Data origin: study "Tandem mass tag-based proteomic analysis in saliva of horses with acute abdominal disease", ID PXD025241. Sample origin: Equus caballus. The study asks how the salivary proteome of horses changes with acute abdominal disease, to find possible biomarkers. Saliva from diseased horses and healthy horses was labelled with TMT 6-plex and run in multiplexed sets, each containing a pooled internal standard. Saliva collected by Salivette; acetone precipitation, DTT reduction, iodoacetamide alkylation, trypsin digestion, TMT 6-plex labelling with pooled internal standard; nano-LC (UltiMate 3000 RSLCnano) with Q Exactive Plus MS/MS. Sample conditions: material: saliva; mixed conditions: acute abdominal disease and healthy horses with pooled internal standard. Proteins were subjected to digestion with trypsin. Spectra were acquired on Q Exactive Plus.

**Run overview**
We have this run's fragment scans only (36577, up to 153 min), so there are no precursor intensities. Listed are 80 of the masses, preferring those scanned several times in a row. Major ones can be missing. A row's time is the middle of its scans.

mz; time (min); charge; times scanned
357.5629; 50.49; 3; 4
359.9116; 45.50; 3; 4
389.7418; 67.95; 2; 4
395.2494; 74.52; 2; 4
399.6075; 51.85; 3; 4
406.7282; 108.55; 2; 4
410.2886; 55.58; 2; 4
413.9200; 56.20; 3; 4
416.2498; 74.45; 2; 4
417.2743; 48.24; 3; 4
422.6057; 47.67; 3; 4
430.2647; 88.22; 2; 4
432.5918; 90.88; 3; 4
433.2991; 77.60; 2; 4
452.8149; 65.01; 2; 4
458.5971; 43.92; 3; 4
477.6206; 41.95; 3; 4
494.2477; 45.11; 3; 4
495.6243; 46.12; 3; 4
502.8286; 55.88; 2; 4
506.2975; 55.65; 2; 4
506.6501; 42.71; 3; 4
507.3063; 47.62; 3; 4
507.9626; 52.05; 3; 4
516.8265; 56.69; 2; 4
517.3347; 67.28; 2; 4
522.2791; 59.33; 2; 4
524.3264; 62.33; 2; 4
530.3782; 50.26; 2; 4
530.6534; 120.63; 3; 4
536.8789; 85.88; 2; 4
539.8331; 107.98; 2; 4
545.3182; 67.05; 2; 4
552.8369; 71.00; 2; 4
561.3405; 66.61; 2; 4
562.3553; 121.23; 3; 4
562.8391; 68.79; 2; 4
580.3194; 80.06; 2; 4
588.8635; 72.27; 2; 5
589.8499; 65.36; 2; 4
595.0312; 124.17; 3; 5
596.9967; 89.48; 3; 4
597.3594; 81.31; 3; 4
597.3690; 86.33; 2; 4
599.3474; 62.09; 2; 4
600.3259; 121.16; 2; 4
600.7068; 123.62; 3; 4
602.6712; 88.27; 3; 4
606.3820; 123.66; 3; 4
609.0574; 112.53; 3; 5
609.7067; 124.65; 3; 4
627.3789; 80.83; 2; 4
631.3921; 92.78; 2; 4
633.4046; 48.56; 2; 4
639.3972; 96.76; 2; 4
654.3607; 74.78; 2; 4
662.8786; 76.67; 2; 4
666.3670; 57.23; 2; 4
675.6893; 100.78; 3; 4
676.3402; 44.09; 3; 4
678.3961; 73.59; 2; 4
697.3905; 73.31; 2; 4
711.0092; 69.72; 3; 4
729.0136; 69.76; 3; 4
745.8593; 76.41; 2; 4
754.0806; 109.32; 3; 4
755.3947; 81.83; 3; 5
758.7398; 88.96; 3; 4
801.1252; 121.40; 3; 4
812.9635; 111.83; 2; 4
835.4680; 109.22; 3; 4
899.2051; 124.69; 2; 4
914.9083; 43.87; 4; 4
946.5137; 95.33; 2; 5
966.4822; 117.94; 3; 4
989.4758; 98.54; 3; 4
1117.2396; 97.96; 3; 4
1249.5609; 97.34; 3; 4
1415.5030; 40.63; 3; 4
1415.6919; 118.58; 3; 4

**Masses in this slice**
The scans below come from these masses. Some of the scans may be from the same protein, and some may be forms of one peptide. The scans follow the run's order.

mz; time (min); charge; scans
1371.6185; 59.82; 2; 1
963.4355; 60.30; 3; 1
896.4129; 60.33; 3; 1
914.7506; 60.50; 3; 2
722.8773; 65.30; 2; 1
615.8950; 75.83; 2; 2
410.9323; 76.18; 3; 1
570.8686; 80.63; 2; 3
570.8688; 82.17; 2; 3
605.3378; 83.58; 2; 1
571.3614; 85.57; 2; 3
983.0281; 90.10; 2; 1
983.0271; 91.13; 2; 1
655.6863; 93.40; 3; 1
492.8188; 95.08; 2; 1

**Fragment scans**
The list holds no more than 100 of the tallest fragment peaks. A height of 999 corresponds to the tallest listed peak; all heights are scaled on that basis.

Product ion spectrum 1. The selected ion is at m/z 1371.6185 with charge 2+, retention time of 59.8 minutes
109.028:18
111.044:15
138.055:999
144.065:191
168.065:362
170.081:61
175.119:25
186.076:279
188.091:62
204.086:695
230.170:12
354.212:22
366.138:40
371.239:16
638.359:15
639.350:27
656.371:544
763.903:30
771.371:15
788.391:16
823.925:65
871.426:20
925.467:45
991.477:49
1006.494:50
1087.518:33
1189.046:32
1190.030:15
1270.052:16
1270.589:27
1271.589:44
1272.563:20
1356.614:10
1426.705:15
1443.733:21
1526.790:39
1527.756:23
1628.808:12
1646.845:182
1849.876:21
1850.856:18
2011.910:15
Peak assignments:
175.119: y1 +R
371.239: y3 +PV
656.371: y6 +PTS
788.391: b5
354.212: y3-17
638.359: y6-18
639.350: y6-17
771.371: b5-17
138.055: ox HexNAc fragment
144.065: ox HexNAc fragment
168.065: ox HexNAc-2H2O
186.076: ox HexNAc-H2O
204.086: ox HexNAc
366.138: ox HexHexNAc
823.925: Y1^2
925.467: Y2^2
1006.494: Y3^2
1087.518: Y4^2
1646.845: Y1
230.170: whole tag
Shortlist:
1) (tmt)-EN(HexNAc4Hex3)ISDPTSPVR - 90%

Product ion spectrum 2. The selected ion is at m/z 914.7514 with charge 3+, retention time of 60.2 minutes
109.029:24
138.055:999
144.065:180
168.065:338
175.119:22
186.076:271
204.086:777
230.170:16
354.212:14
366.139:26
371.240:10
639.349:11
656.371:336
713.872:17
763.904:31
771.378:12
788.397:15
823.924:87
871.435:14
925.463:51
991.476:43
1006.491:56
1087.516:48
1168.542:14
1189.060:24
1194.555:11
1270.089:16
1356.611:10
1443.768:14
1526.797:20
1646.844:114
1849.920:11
Peak assignments:
175.119: y1 +R
371.240: y3 +PV
656.371: y6 +PTS
788.397: b5
354.212: y3-17
639.349: y6-17
771.378: b5-17
138.055: ox HexNAc fragment
144.065: ox HexNAc fragment
168.065: ox HexNAc-2H2O
186.076: ox HexNAc-H2O
204.086: ox HexNAc
366.139: ox HexHexNAc
823.924: Y1^2
925.463: Y2^2
1006.491: Y3^2
1087.516: Y4^2
1168.542: Y5^2
1443.768: Y0
1646.844: Y1
1849.920: Y2
230.170: whole tag
Shortlist:
1) (tmt)-EN(HexNAc4Hex3)ISDPTSPVR - 90%

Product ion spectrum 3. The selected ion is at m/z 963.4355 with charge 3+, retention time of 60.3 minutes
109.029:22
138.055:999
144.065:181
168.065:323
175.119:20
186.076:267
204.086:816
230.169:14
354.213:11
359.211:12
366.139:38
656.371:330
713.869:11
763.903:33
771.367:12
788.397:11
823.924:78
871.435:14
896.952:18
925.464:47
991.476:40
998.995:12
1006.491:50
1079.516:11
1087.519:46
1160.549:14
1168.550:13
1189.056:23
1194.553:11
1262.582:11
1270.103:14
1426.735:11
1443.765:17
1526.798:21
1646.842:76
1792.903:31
Peak assignments:
175.119: y1 +R
656.371: y6
359.211: b1 +(tmt)-E
788.397: b5
354.213: y3-17
771.367: b5-17
138.055: ox HexNAc fragment
144.065: ox HexNAc fragment
168.065: ox HexNAc-2H2O
186.076: ox HexNAc-H2O
204.086: ox HexNAc
366.139: ox HexHexNAc
823.924: Y1^2
896.952: Y1+Fuc^2
925.464: Y2^2
1006.491: Y3^2
1087.519: Y4^2
1168.550: Y5^2
1443.765: Y0
1646.842: Y1
1792.903: Y1+Fuc
230.169: whole tag
Shortlist:
1) (tmt)-EN(HexNAc4Hex3Fuc1)ISDPTSPVR - 90%

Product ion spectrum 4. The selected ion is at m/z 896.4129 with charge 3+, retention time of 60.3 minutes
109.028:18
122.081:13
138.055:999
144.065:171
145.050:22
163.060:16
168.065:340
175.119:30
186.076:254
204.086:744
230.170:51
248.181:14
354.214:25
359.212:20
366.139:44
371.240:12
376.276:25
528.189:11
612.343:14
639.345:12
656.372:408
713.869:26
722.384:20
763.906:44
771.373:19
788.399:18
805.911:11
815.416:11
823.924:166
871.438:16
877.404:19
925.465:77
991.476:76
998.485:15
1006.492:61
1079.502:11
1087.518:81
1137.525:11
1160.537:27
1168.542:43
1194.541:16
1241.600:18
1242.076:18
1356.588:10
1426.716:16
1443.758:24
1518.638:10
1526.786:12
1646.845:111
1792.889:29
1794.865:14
Peak assignments:
175.119: y1 +R
371.240: y3 +PV
656.372: y6 +PTS
359.212: b1 +(tmt)-E
788.399: b5
354.214: y3-17
639.345: y6-17
771.373: b5-17
138.055: ox HexNAc fragment
144.065: ox HexNAc fragment
168.065: ox HexNAc-2H2O
186.076: ox HexNAc-H2O
204.086: ox HexNAc
366.139: ox HexHexNAc
528.189: ox Hex2HexNAc
722.384: Y0^2
823.924: Y1^2
925.465: Y2^2
998.485: Y2+Fuc^2
1006.492: Y3^2
1087.518: Y4^2
1168.542: Y5^2
1443.758: Y0
1646.845: Y1
1792.889: Y1+Fuc
230.170: whole tag
Shortlist:
1) (tmt)-EN(HexNAc3Hex3Fuc1)ISDPTSPVR isolated at M+2 - 90%

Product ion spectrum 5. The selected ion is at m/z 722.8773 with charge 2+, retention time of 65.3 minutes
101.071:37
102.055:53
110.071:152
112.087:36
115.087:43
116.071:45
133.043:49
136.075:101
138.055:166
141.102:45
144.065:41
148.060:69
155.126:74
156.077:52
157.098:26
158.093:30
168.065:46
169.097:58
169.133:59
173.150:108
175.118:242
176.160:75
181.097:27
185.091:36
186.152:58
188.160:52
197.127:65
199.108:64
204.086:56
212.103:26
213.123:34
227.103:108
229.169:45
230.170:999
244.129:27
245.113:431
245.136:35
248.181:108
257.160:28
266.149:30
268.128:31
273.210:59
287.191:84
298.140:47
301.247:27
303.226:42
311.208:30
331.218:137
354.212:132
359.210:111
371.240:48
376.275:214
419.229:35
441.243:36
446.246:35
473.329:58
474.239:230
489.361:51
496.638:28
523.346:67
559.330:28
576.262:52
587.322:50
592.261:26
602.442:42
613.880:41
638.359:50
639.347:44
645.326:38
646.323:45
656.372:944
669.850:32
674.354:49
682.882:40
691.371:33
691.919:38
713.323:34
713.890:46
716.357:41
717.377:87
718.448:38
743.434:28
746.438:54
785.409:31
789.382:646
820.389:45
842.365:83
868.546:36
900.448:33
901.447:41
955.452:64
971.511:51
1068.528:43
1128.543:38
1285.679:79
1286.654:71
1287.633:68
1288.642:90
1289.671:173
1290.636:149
Peak assignments:
175.118: y1 +R
371.240: y3 +PV
656.372: y6 +PTS
971.511: y9 +ISD
359.210: b1 +(tmt)-E
474.239: b2 +N(deam)
587.322: b3 +I
674.354: b4 +S
789.382: b5 +D
158.093: y1-17
257.160: y2-17
354.212: y3-17
441.243: y4-17
638.359: y6-18
639.347: y6-17
1068.528: y10-18
331.218: a1
446.246: a2
102.055: Imm-E
112.087: Imm-R-17
230.170: whole tag
Shortlist:
1) (tmt)-EN(deam)ISDPTSPVR - 99%

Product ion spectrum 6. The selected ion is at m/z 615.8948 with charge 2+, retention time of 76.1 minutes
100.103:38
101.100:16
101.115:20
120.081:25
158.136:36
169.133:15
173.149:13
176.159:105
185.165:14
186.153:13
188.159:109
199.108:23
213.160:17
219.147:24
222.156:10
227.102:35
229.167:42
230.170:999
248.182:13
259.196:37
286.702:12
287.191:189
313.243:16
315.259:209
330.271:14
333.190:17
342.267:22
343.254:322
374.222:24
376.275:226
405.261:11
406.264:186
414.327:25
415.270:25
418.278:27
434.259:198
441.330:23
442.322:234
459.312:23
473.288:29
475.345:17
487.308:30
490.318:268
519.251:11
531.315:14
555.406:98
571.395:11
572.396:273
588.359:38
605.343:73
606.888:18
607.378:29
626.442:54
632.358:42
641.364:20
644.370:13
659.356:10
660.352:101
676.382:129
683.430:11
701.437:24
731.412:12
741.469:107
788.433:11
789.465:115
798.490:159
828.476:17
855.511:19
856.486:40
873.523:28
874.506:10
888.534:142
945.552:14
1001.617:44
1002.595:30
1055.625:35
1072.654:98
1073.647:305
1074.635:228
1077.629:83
Peak assignments:
376.275: y1 +K(tmt)
490.318: y2 +N
605.343: y3 +D
676.382: y4 +A
789.465: y5 +L
888.534: y6 +V
343.254: b1 +(tmt)-I
442.322: b2 +V
555.406: b3 +L
626.442: b4 +A
741.469: b5 +D
855.511: b6 +N
473.288: y2-17
659.356: y4-17
315.259: a1
414.327: a2
606.888: p-18^2
607.378: p-17^2
230.170: whole tag
Shortlist:
1) (tmt)-IVLADNK(tmt) - 99%

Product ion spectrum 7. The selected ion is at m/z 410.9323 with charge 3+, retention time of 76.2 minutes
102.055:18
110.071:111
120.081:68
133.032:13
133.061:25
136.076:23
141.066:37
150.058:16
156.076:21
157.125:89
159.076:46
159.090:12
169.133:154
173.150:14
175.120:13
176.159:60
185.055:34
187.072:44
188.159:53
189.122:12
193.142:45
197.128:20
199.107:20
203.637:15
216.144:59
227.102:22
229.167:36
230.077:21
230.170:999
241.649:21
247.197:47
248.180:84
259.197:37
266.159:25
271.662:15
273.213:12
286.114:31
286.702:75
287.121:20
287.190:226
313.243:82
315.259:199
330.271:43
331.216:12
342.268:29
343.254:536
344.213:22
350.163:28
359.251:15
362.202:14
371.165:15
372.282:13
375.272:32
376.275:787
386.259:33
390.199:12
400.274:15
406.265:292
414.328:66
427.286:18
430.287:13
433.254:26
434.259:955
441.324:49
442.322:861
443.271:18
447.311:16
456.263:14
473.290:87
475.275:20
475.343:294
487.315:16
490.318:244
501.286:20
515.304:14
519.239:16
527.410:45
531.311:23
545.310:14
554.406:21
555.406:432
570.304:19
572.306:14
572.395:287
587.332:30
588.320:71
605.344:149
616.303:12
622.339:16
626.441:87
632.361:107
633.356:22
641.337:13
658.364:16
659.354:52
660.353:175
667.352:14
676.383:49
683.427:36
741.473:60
The same neutral mass as scan 6, in a different charge state and at about the same time. Recurring here: scan 6's b2, b3, b4, b5, y1, y2, y3 and y4.
Peak assignments:
376.275: y1 +K(tmt)
490.318: y2 +N
605.344: y3 +D
676.383: y4 +A
343.254: b1 +(tmt)-I
442.322: b2 +V
555.406: b3 +L
626.441: b4 +A
741.473: b5 +D
359.251: y1-17
473.290: y2-17
587.332: y3-18
588.320: y3-17
658.364: y4-18
659.354: y4-17
315.259: a1
414.328: a2
527.410: a3
159.076: AD-28 internal
187.072: AD internal
230.077: DN internal
230.170: whole tag
Shortlist:
1) (tmt)-IVLADNK(tmt) - 99%

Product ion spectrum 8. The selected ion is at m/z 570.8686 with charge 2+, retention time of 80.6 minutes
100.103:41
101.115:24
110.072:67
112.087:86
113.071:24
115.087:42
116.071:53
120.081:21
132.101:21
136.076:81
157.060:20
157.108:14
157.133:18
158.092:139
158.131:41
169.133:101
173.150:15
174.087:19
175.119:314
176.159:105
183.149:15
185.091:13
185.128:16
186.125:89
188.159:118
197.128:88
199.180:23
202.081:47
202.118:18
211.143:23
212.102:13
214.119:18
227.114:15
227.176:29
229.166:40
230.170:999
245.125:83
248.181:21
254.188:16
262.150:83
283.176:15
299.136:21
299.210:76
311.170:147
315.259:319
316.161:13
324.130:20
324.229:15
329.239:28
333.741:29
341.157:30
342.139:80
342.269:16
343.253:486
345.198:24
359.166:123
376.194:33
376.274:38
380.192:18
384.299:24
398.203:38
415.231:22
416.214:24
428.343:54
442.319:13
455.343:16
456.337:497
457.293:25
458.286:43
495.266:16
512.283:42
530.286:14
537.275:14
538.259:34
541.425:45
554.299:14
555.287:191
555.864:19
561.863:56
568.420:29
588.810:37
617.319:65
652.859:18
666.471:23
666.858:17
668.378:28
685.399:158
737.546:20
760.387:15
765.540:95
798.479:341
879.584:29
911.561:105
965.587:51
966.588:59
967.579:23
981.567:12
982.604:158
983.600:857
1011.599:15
Peak assignments:
175.119: y1 +R
262.150: y2 +S
376.194: y3 +N
685.399: y6 +IPV
798.479: y7 +I
343.253: b1 +(tmt)-I
456.337: b2 +I
666.471: b4 +IP
765.540: b5 +V
879.584: b6 +N
157.108: y1-18
158.092: y1-17
245.125: y2-17
359.166: y3-17
554.299: y5-18
555.287: y5-17
668.378: y6-17
315.259: a1
428.343: a2
541.425: a3
737.546: a5
561.863: p-18^2
311.170: PVN internal
324.229: IIP internal
398.203: PVNS internal
112.087: Imm-R-17
230.170: whole tag
Shortlist:
1) (tmt)-IIIPVNSR - 95%

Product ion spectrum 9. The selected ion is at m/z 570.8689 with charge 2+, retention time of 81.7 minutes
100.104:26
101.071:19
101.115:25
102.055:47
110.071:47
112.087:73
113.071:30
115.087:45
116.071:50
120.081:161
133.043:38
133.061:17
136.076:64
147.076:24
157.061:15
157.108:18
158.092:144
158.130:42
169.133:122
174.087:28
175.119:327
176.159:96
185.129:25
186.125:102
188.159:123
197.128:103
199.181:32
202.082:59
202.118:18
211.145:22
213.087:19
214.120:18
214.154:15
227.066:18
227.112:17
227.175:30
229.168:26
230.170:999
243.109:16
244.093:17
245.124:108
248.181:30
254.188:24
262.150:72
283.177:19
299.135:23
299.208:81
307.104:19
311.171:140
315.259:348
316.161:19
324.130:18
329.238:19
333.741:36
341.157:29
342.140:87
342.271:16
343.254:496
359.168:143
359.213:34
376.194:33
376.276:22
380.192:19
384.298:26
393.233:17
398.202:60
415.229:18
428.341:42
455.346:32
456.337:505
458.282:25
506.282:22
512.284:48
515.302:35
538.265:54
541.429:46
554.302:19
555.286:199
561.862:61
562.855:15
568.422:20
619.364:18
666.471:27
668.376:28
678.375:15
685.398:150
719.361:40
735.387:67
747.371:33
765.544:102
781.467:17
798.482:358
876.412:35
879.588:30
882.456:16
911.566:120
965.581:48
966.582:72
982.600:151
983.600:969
The same precursor as scan 8. Shared peaks include that scan's b4, b5, b6, y1, y2, y3, y6 and y7.
Peak assignments:
175.119: y1 +R
262.150: y2 +S
376.194: y3 +N
685.398: y6 +IPV
798.482: y7 +I
343.254: b1 +(tmt)-I
456.337: b2 +I
666.471: b4 +IP
765.544: b5 +V
879.588: b6 +N
157.108: y1-18
158.092: y1-17
245.124: y2-17
359.168: y3-17
554.302: y5-18
555.286: y5-17
668.376: y6-17
315.259: a1
428.341: a2
541.429: a3
561.862: p-18^2
311.171: PVN internal
398.202: PVNS internal
112.087: Imm-R-17
230.170: whole tag
Shortlist:
1) (tmt)-IIIPVNSR - 98%

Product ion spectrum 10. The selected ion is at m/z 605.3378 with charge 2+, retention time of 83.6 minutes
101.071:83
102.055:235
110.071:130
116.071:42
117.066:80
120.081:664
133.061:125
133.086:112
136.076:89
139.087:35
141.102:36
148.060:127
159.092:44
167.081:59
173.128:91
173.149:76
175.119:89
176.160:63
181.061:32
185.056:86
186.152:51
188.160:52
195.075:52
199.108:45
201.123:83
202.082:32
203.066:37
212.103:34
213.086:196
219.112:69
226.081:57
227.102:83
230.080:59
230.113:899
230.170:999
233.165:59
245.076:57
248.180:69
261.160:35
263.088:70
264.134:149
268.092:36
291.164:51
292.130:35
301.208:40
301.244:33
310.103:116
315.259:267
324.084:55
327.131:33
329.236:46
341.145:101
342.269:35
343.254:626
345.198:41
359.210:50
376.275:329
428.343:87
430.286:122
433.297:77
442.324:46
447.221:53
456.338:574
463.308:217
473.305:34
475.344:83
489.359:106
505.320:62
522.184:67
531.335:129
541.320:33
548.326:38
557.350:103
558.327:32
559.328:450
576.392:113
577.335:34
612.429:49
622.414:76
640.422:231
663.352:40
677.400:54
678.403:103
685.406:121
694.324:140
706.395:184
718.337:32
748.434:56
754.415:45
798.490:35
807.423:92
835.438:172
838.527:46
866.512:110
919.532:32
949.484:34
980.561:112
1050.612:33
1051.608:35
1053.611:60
Peak assignments:
133.061: y1 +N
230.113: y2 +P
343.254: b1 +(tmt)-I
456.338: b2 +I
640.422: b4 +PS
866.512: b6 +PE
980.561: b7 +N
212.103: y2-18
213.086: y2-17
327.131: y3-17
622.414: b4-18
315.259: a1
428.343: a2
612.429: a4
838.527: a6
341.145: PEN internal
102.055: Imm-E
230.170: whole tag
Shortlist:
1) (tmt)-IIPSPENPN - 99%

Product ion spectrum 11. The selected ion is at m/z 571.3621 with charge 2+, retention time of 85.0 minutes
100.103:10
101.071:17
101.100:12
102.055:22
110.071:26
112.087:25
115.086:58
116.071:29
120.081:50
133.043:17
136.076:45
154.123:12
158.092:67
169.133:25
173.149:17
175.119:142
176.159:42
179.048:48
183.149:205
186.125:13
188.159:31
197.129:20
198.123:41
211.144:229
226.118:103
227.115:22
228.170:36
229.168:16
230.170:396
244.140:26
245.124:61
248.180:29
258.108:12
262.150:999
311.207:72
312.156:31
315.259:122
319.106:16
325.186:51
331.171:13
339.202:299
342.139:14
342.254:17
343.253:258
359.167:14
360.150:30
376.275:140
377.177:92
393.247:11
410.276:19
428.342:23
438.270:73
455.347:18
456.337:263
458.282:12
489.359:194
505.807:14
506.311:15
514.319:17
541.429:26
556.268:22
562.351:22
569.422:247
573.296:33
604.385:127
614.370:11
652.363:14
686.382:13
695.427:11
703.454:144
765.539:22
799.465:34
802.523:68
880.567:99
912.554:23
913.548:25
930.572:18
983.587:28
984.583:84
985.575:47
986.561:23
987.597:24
Against scan 9, this peptide measures about 0.99 Da heavier. Shared peaks include scan 9's b1, b2, b5, y1 and y2. Moved by the same mass: scan 9's b6 to 880.567, y3 to 377.177, y6 to 686.382, y7 to 799.465.
Peak assignments:
175.119: y1 +R
262.150: y2 +S
377.177: y3 +N(deam)
573.296: y5 +PV
686.382: y6 +I
799.465: y7 +I
343.253: b1 +(tmt)-I
456.337: b2 +I
569.422: b3 +I
765.539: b5 +PV
880.567: b6 +N(deam)
158.092: y1-17
244.140: y2-18
245.124: y2-17
359.167: y3-18
360.150: y3-17
556.268: y5-17
315.259: a1
428.342: a2
541.429: a3
562.351: p-18^2
169.133: PV-28 internal
183.149: IP-28 internal
197.129: PV internal
211.144: IP internal
312.156: PVN(deam) internal
112.087: Imm-R-17
230.170: whole tag
Shortlist:
1) (tmt)-IIIPVN(deam)SR - 99%

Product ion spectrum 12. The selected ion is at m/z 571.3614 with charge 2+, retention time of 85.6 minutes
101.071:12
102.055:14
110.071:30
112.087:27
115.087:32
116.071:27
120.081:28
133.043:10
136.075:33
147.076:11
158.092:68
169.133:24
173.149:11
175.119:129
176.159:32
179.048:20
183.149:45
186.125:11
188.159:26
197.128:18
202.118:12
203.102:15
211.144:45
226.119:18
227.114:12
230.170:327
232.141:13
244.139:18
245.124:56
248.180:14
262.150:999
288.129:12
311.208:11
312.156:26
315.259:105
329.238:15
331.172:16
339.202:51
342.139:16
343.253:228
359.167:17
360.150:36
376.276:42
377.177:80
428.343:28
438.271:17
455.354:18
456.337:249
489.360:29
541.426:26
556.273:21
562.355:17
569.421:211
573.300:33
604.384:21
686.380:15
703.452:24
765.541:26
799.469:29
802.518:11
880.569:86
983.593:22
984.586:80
Same precursor as scan 11. Shared peaks include scan 11's b5, b6, y1, y2, y3, y5, y6 and y7.
Peak assignments:
175.119: y1 +R
262.150: y2 +S
377.177: y3 +N(deam)
573.300: y5 +PV
686.380: y6 +I
799.469: y7 +I
343.253: b1 +(tmt)-I
456.337: b2 +I
569.421: b3 +I
765.541: b5 +PV
880.569: b6 +N(deam)
158.092: y1-17
244.139: y2-18
245.124: y2-17
359.167: y3-18
360.150: y3-17
556.273: y5-17
315.259: a1
428.343: a2
541.426: a3
562.355: p-18^2
169.133: PV-28 internal
183.149: IP-28 internal
197.128: PV internal
211.144: IP internal
312.156: PVN(deam) internal
112.087: Imm-R-17
230.170: whole tag
Shortlist:
1) (tmt)-IIIPVN(deam)SR - 99%

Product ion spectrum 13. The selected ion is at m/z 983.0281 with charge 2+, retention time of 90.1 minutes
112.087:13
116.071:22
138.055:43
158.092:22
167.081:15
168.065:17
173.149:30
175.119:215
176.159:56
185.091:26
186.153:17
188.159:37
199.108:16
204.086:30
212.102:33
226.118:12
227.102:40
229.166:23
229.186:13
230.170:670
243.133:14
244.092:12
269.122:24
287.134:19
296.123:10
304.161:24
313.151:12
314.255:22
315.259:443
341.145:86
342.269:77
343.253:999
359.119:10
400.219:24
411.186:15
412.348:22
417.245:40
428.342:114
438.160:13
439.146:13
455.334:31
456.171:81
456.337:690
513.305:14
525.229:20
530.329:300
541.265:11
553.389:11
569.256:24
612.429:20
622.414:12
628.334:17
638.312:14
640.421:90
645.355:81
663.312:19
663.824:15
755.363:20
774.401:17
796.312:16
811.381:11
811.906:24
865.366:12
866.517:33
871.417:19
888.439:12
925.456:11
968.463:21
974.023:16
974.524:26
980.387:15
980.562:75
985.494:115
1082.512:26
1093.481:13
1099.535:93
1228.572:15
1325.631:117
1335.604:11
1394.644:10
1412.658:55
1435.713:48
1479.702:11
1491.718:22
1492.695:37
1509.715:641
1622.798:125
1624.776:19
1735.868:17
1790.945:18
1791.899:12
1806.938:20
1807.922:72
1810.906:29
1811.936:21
Relative to scan 10, this peptide measures about 755.38 Da heavier. The peaks in common include scan 10's b1, b2, b4, b6 and b7. Moved by the same mass: scan 10's y1 to 888.439 (y7 here), y2 to 985.494 (y8 here).
Peak assignments:
175.119: y1 +R
304.161: y2 +E
417.245: y3 +L
530.329: y4 +I
645.355: y5 +D
774.401: y6 +E
888.439: y7 +N
985.494: y8 +P
1099.535: y9 +N
1228.572: y10 +E
1325.631: y11 +P
1412.658: y12 +S
1509.715: y13 +P
755.363: y13^2
1622.798: y14 +I
811.906: y14^2
343.253: b1 +(tmt)-I
456.337: b2 +I
553.389: b3 +P
640.421: b4 +S
866.517: b6 +PE
980.562: b7 +N
1435.713: b11
1790.945: b14 +ILE
158.092: y1-17
287.134: y2-17
400.219: y3-17
513.305: y4-17
628.334: y5-17
871.417: y7-17
968.463: y8-17
1082.512: y9-17
541.265: y9-18^2
1394.644: y12-18
1492.695: y13-17
622.414: b4-18
315.259: a1
428.342: a2
612.429: a4
974.023: p-18^2
167.081: PS-18 internal
185.091: PS internal
199.108: PE-28 internal
212.102: NP internal
227.102: PE internal
243.133: LE internal
244.092: EN internal
341.145: PEN internal
359.119: NED internal
411.186: PSPE internal
456.171: PNED internal
525.229: PSPEN internal
569.256: PNEDI internal
112.087: Imm-R-17
230.170: whole tag
974.524: p-18^2 isotope
Shortlist:
1) (tmt)-IIPSPENPNEDILER - 99%

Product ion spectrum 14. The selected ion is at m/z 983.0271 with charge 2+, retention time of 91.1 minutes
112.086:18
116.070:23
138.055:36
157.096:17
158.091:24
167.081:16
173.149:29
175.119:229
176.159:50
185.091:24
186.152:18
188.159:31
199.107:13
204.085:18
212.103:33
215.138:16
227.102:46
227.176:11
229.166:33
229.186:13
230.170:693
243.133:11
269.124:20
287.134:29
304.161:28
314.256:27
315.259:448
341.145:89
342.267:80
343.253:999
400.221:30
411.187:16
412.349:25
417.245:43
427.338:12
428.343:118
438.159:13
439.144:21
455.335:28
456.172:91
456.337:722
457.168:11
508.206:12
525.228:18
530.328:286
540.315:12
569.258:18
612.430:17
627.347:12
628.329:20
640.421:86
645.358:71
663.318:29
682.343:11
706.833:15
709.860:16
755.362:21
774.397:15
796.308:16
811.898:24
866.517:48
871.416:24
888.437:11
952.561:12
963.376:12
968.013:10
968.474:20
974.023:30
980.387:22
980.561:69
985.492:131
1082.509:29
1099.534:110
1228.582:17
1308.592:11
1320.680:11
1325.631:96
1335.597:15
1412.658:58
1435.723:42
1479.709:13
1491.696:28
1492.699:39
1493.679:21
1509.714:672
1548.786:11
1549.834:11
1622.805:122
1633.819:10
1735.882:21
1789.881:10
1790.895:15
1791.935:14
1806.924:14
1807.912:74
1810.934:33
The same precursor as scan 13. Recurring here: scan 13's y9, y10, y11, y12, y13, y13^2, y14 and y14^2.
Peak assignments:
175.119: y1 +R
304.161: y2 +E
417.245: y3 +L
530.328: y4 +I
645.358: y5 +D
774.397: y6 +E
888.437: y7 +N
985.492: y8 +P
1099.534: y9 +N
1228.582: y10 +E
1325.631: y11 +P
663.318: y11^2
1412.658: y12 +S
706.833: y12^2
1509.714: y13 +P
755.362: y13^2
1622.805: y14 +I
811.898: y14^2
343.253: b1 +(tmt)-I
456.337: b2 +I
640.421: b4 +PS
866.517: b6 +PE
980.561: b7 +N
1435.723: b11
158.091: y1-17
287.134: y2-17
400.221: y3-17
627.347: y5-18
628.329: y5-17
871.416: y7-17
968.474: y8-17
1082.509: y9-17
1308.592: y11-17
1491.696: y13-18
1492.699: y13-17
315.259: a1
428.343: a2
612.430: a4
952.561: a7
974.023: p-18^2
157.096: PS-28 internal
167.081: PS-18 internal
185.091: PS internal
199.107: PE-28 internal
212.103: NP internal
215.138: LE-28 internal
227.102: PE internal
227.176: IL internal
243.133: LE internal
341.145: PEN internal
411.187: PSPE internal
456.172: PNED internal
525.228: PSPEN internal
569.258: PNEDI internal
682.343: PNEDIL internal
112.086: Imm-R-17
230.170: whole tag
Shortlist:
1) (tmt)-IIPSPENPNEDILER - 99%

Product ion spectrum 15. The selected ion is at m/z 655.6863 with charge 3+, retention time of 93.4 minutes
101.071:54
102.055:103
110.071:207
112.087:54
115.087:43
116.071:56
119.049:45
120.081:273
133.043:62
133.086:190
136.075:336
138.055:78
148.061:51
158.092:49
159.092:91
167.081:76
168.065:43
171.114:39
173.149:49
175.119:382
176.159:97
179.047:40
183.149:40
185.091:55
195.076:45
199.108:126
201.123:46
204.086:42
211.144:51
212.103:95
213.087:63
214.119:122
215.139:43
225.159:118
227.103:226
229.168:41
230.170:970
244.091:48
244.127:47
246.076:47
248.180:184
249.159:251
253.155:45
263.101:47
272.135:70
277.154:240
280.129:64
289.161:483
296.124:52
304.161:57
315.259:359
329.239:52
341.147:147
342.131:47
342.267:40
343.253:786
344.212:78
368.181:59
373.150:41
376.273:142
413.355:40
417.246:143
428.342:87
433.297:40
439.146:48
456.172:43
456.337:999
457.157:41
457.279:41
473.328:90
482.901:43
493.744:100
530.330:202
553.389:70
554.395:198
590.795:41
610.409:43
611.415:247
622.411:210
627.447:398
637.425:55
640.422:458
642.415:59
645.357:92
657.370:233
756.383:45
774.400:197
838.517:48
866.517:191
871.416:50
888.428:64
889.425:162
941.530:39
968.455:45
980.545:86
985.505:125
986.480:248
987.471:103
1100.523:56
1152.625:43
The same neutral mass as scan 14, at another charge, but 2 min later. The peaks in common include that scan's y1, y2, y3, y4, y5, y6, y7 and y8.
Peak assignments:
175.119: y1 +R
304.161: y2 +E
417.246: y3 +L
530.330: y4 +I
645.357: y5 +D
774.400: y6 +E
888.428: y7 +N
985.505: y8 +P
343.253: b1 +(tmt)-I
456.337: b2 +I
553.389: b3 +P
640.422: b4 +S
866.517: b6 +PE
980.545: b7 +N
158.092: y1-17
756.383: y6-18
871.416: y7-17
968.455: y8-17
622.411: b4-18
315.259: a1
428.342: a2
838.517: a6
341.147: PEN internal
456.172: PNED internal
102.055: Imm-E
112.087: Imm-R-17
230.170: whole tag
Shortlist:
1) (tmt)-IIPSPENPNEDILER - 99%

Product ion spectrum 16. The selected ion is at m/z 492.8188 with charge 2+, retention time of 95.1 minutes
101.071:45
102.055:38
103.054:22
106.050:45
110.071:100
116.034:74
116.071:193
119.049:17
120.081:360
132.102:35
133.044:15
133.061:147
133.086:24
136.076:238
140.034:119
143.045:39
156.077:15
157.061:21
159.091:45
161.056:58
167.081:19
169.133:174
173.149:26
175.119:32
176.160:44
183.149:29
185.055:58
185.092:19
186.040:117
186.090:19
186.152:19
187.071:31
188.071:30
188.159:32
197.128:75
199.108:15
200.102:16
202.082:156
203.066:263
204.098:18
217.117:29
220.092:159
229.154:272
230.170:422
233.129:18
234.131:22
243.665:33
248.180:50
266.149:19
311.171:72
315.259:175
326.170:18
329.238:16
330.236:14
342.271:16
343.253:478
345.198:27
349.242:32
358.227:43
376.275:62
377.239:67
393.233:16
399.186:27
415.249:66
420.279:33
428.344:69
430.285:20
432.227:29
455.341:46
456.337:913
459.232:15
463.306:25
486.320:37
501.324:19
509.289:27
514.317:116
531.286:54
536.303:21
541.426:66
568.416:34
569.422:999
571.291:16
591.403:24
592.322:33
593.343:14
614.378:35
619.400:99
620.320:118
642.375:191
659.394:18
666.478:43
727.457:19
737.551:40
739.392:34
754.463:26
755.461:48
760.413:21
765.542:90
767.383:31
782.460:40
Relative to scan 8, the neutral mass is about 156.10 Da lighter. Recurring here: that scan's b1, b2, b4 and b5. Shifted by that mass: scan 8's y2 to 106.050 (y1 here), y3 to 220.092 (y2 here), y7 to 642.375 (y6 here).
Peak assignments:
106.050: y1 +S
220.092: y2 +N
642.375: y6
343.253: b1 +(tmt)-I
456.337: b2 +I
569.422: b3 +I
666.478: b4 +P
765.542: b5 +V
202.082: y2-18
203.066: y2-17
399.186: y4-17
315.259: a1
428.344: a2
541.426: a3
737.551: a5
169.133: PV-28 internal
197.128: PV internal
311.171: PVN internal
230.170: whole tag
Shortlist:
1) (tmt)-IIIPVNS - 95%

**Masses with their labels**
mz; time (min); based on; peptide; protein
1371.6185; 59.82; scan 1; (tmt)-EN(HexNAc4Hex3)ISDPTSPVR; Joining chain of multimeric IgA and IgM (A0A9L0RV55)
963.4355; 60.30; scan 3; (tmt)-EN(HexNAc4Hex3Fuc1)ISDPTSPVR; Joining chain of multimeric IgA and IgM (A0A9L0RV55)
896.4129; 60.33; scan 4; (tmt)-EN(HexNAc3Hex3Fuc1)ISDPTSPVR isolated at M+2; Joining chain of multimeric IgA and IgM (A0A9L0RV55)
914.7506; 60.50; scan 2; (tmt)-EN(HexNAc4Hex3)ISDPTSPVR; Joining chain of multimeric IgA and IgM (A0A9L0RV55)
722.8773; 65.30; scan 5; (tmt)-EN(deam)ISDPTSPVR; Joining chain of multimeric IgA and IgM (A0A9L0RV55)
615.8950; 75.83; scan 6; (tmt)-IVLADNK(tmt); Joining chain of multimeric IgA and IgM (A0A9L0RV55)
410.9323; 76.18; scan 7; (tmt)-IVLADNK(tmt); Joining chain of multimeric IgA and IgM (A0A9L0RV55)
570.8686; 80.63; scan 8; (tmt)-IIIPVNSR; Joining chain of multimeric IgA and IgM (A0A9L0RV55)
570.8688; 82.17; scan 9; (tmt)-IIIPVNSR; Joining chain of multimeric IgA and IgM (A0A9L0RV55)
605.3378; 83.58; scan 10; (tmt)-IIPSPENPN; Joining chain of multimeric IgA and IgM (A0A9L0RV55)
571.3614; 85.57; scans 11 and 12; (tmt)-IIIPVN(deam)SR; Joining chain of multimeric IgA and IgM (A0A9L0RV55)
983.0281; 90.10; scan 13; (tmt)-IIPSPENPNEDILER; Joining chain of multimeric IgA and IgM (A0A9L0RV55)
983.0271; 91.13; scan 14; (tmt)-IIPSPENPNEDILER; Joining chain of multimeric IgA and IgM (A0A9L0RV55)
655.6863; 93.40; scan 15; (tmt)-IIPSPENPNEDILER; Joining chain of multimeric IgA and IgM (A0A9L0RV55)
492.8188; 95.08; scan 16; (tmt)-IIIPVNS; Joining chain of multimeric IgA and IgM (A0A9L0RV55)

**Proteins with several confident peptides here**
- Scans 1, 2, 3, 4, 5, 6, 7, 8, 9, 10, 11, 12, 13, 14, 15 and 16: 6 peptides of Joining chain of multimeric IgA and IgM (A0A9L0RV55). These scans cover residues 222-228, 238-252 and 256-274 of its 351 residues.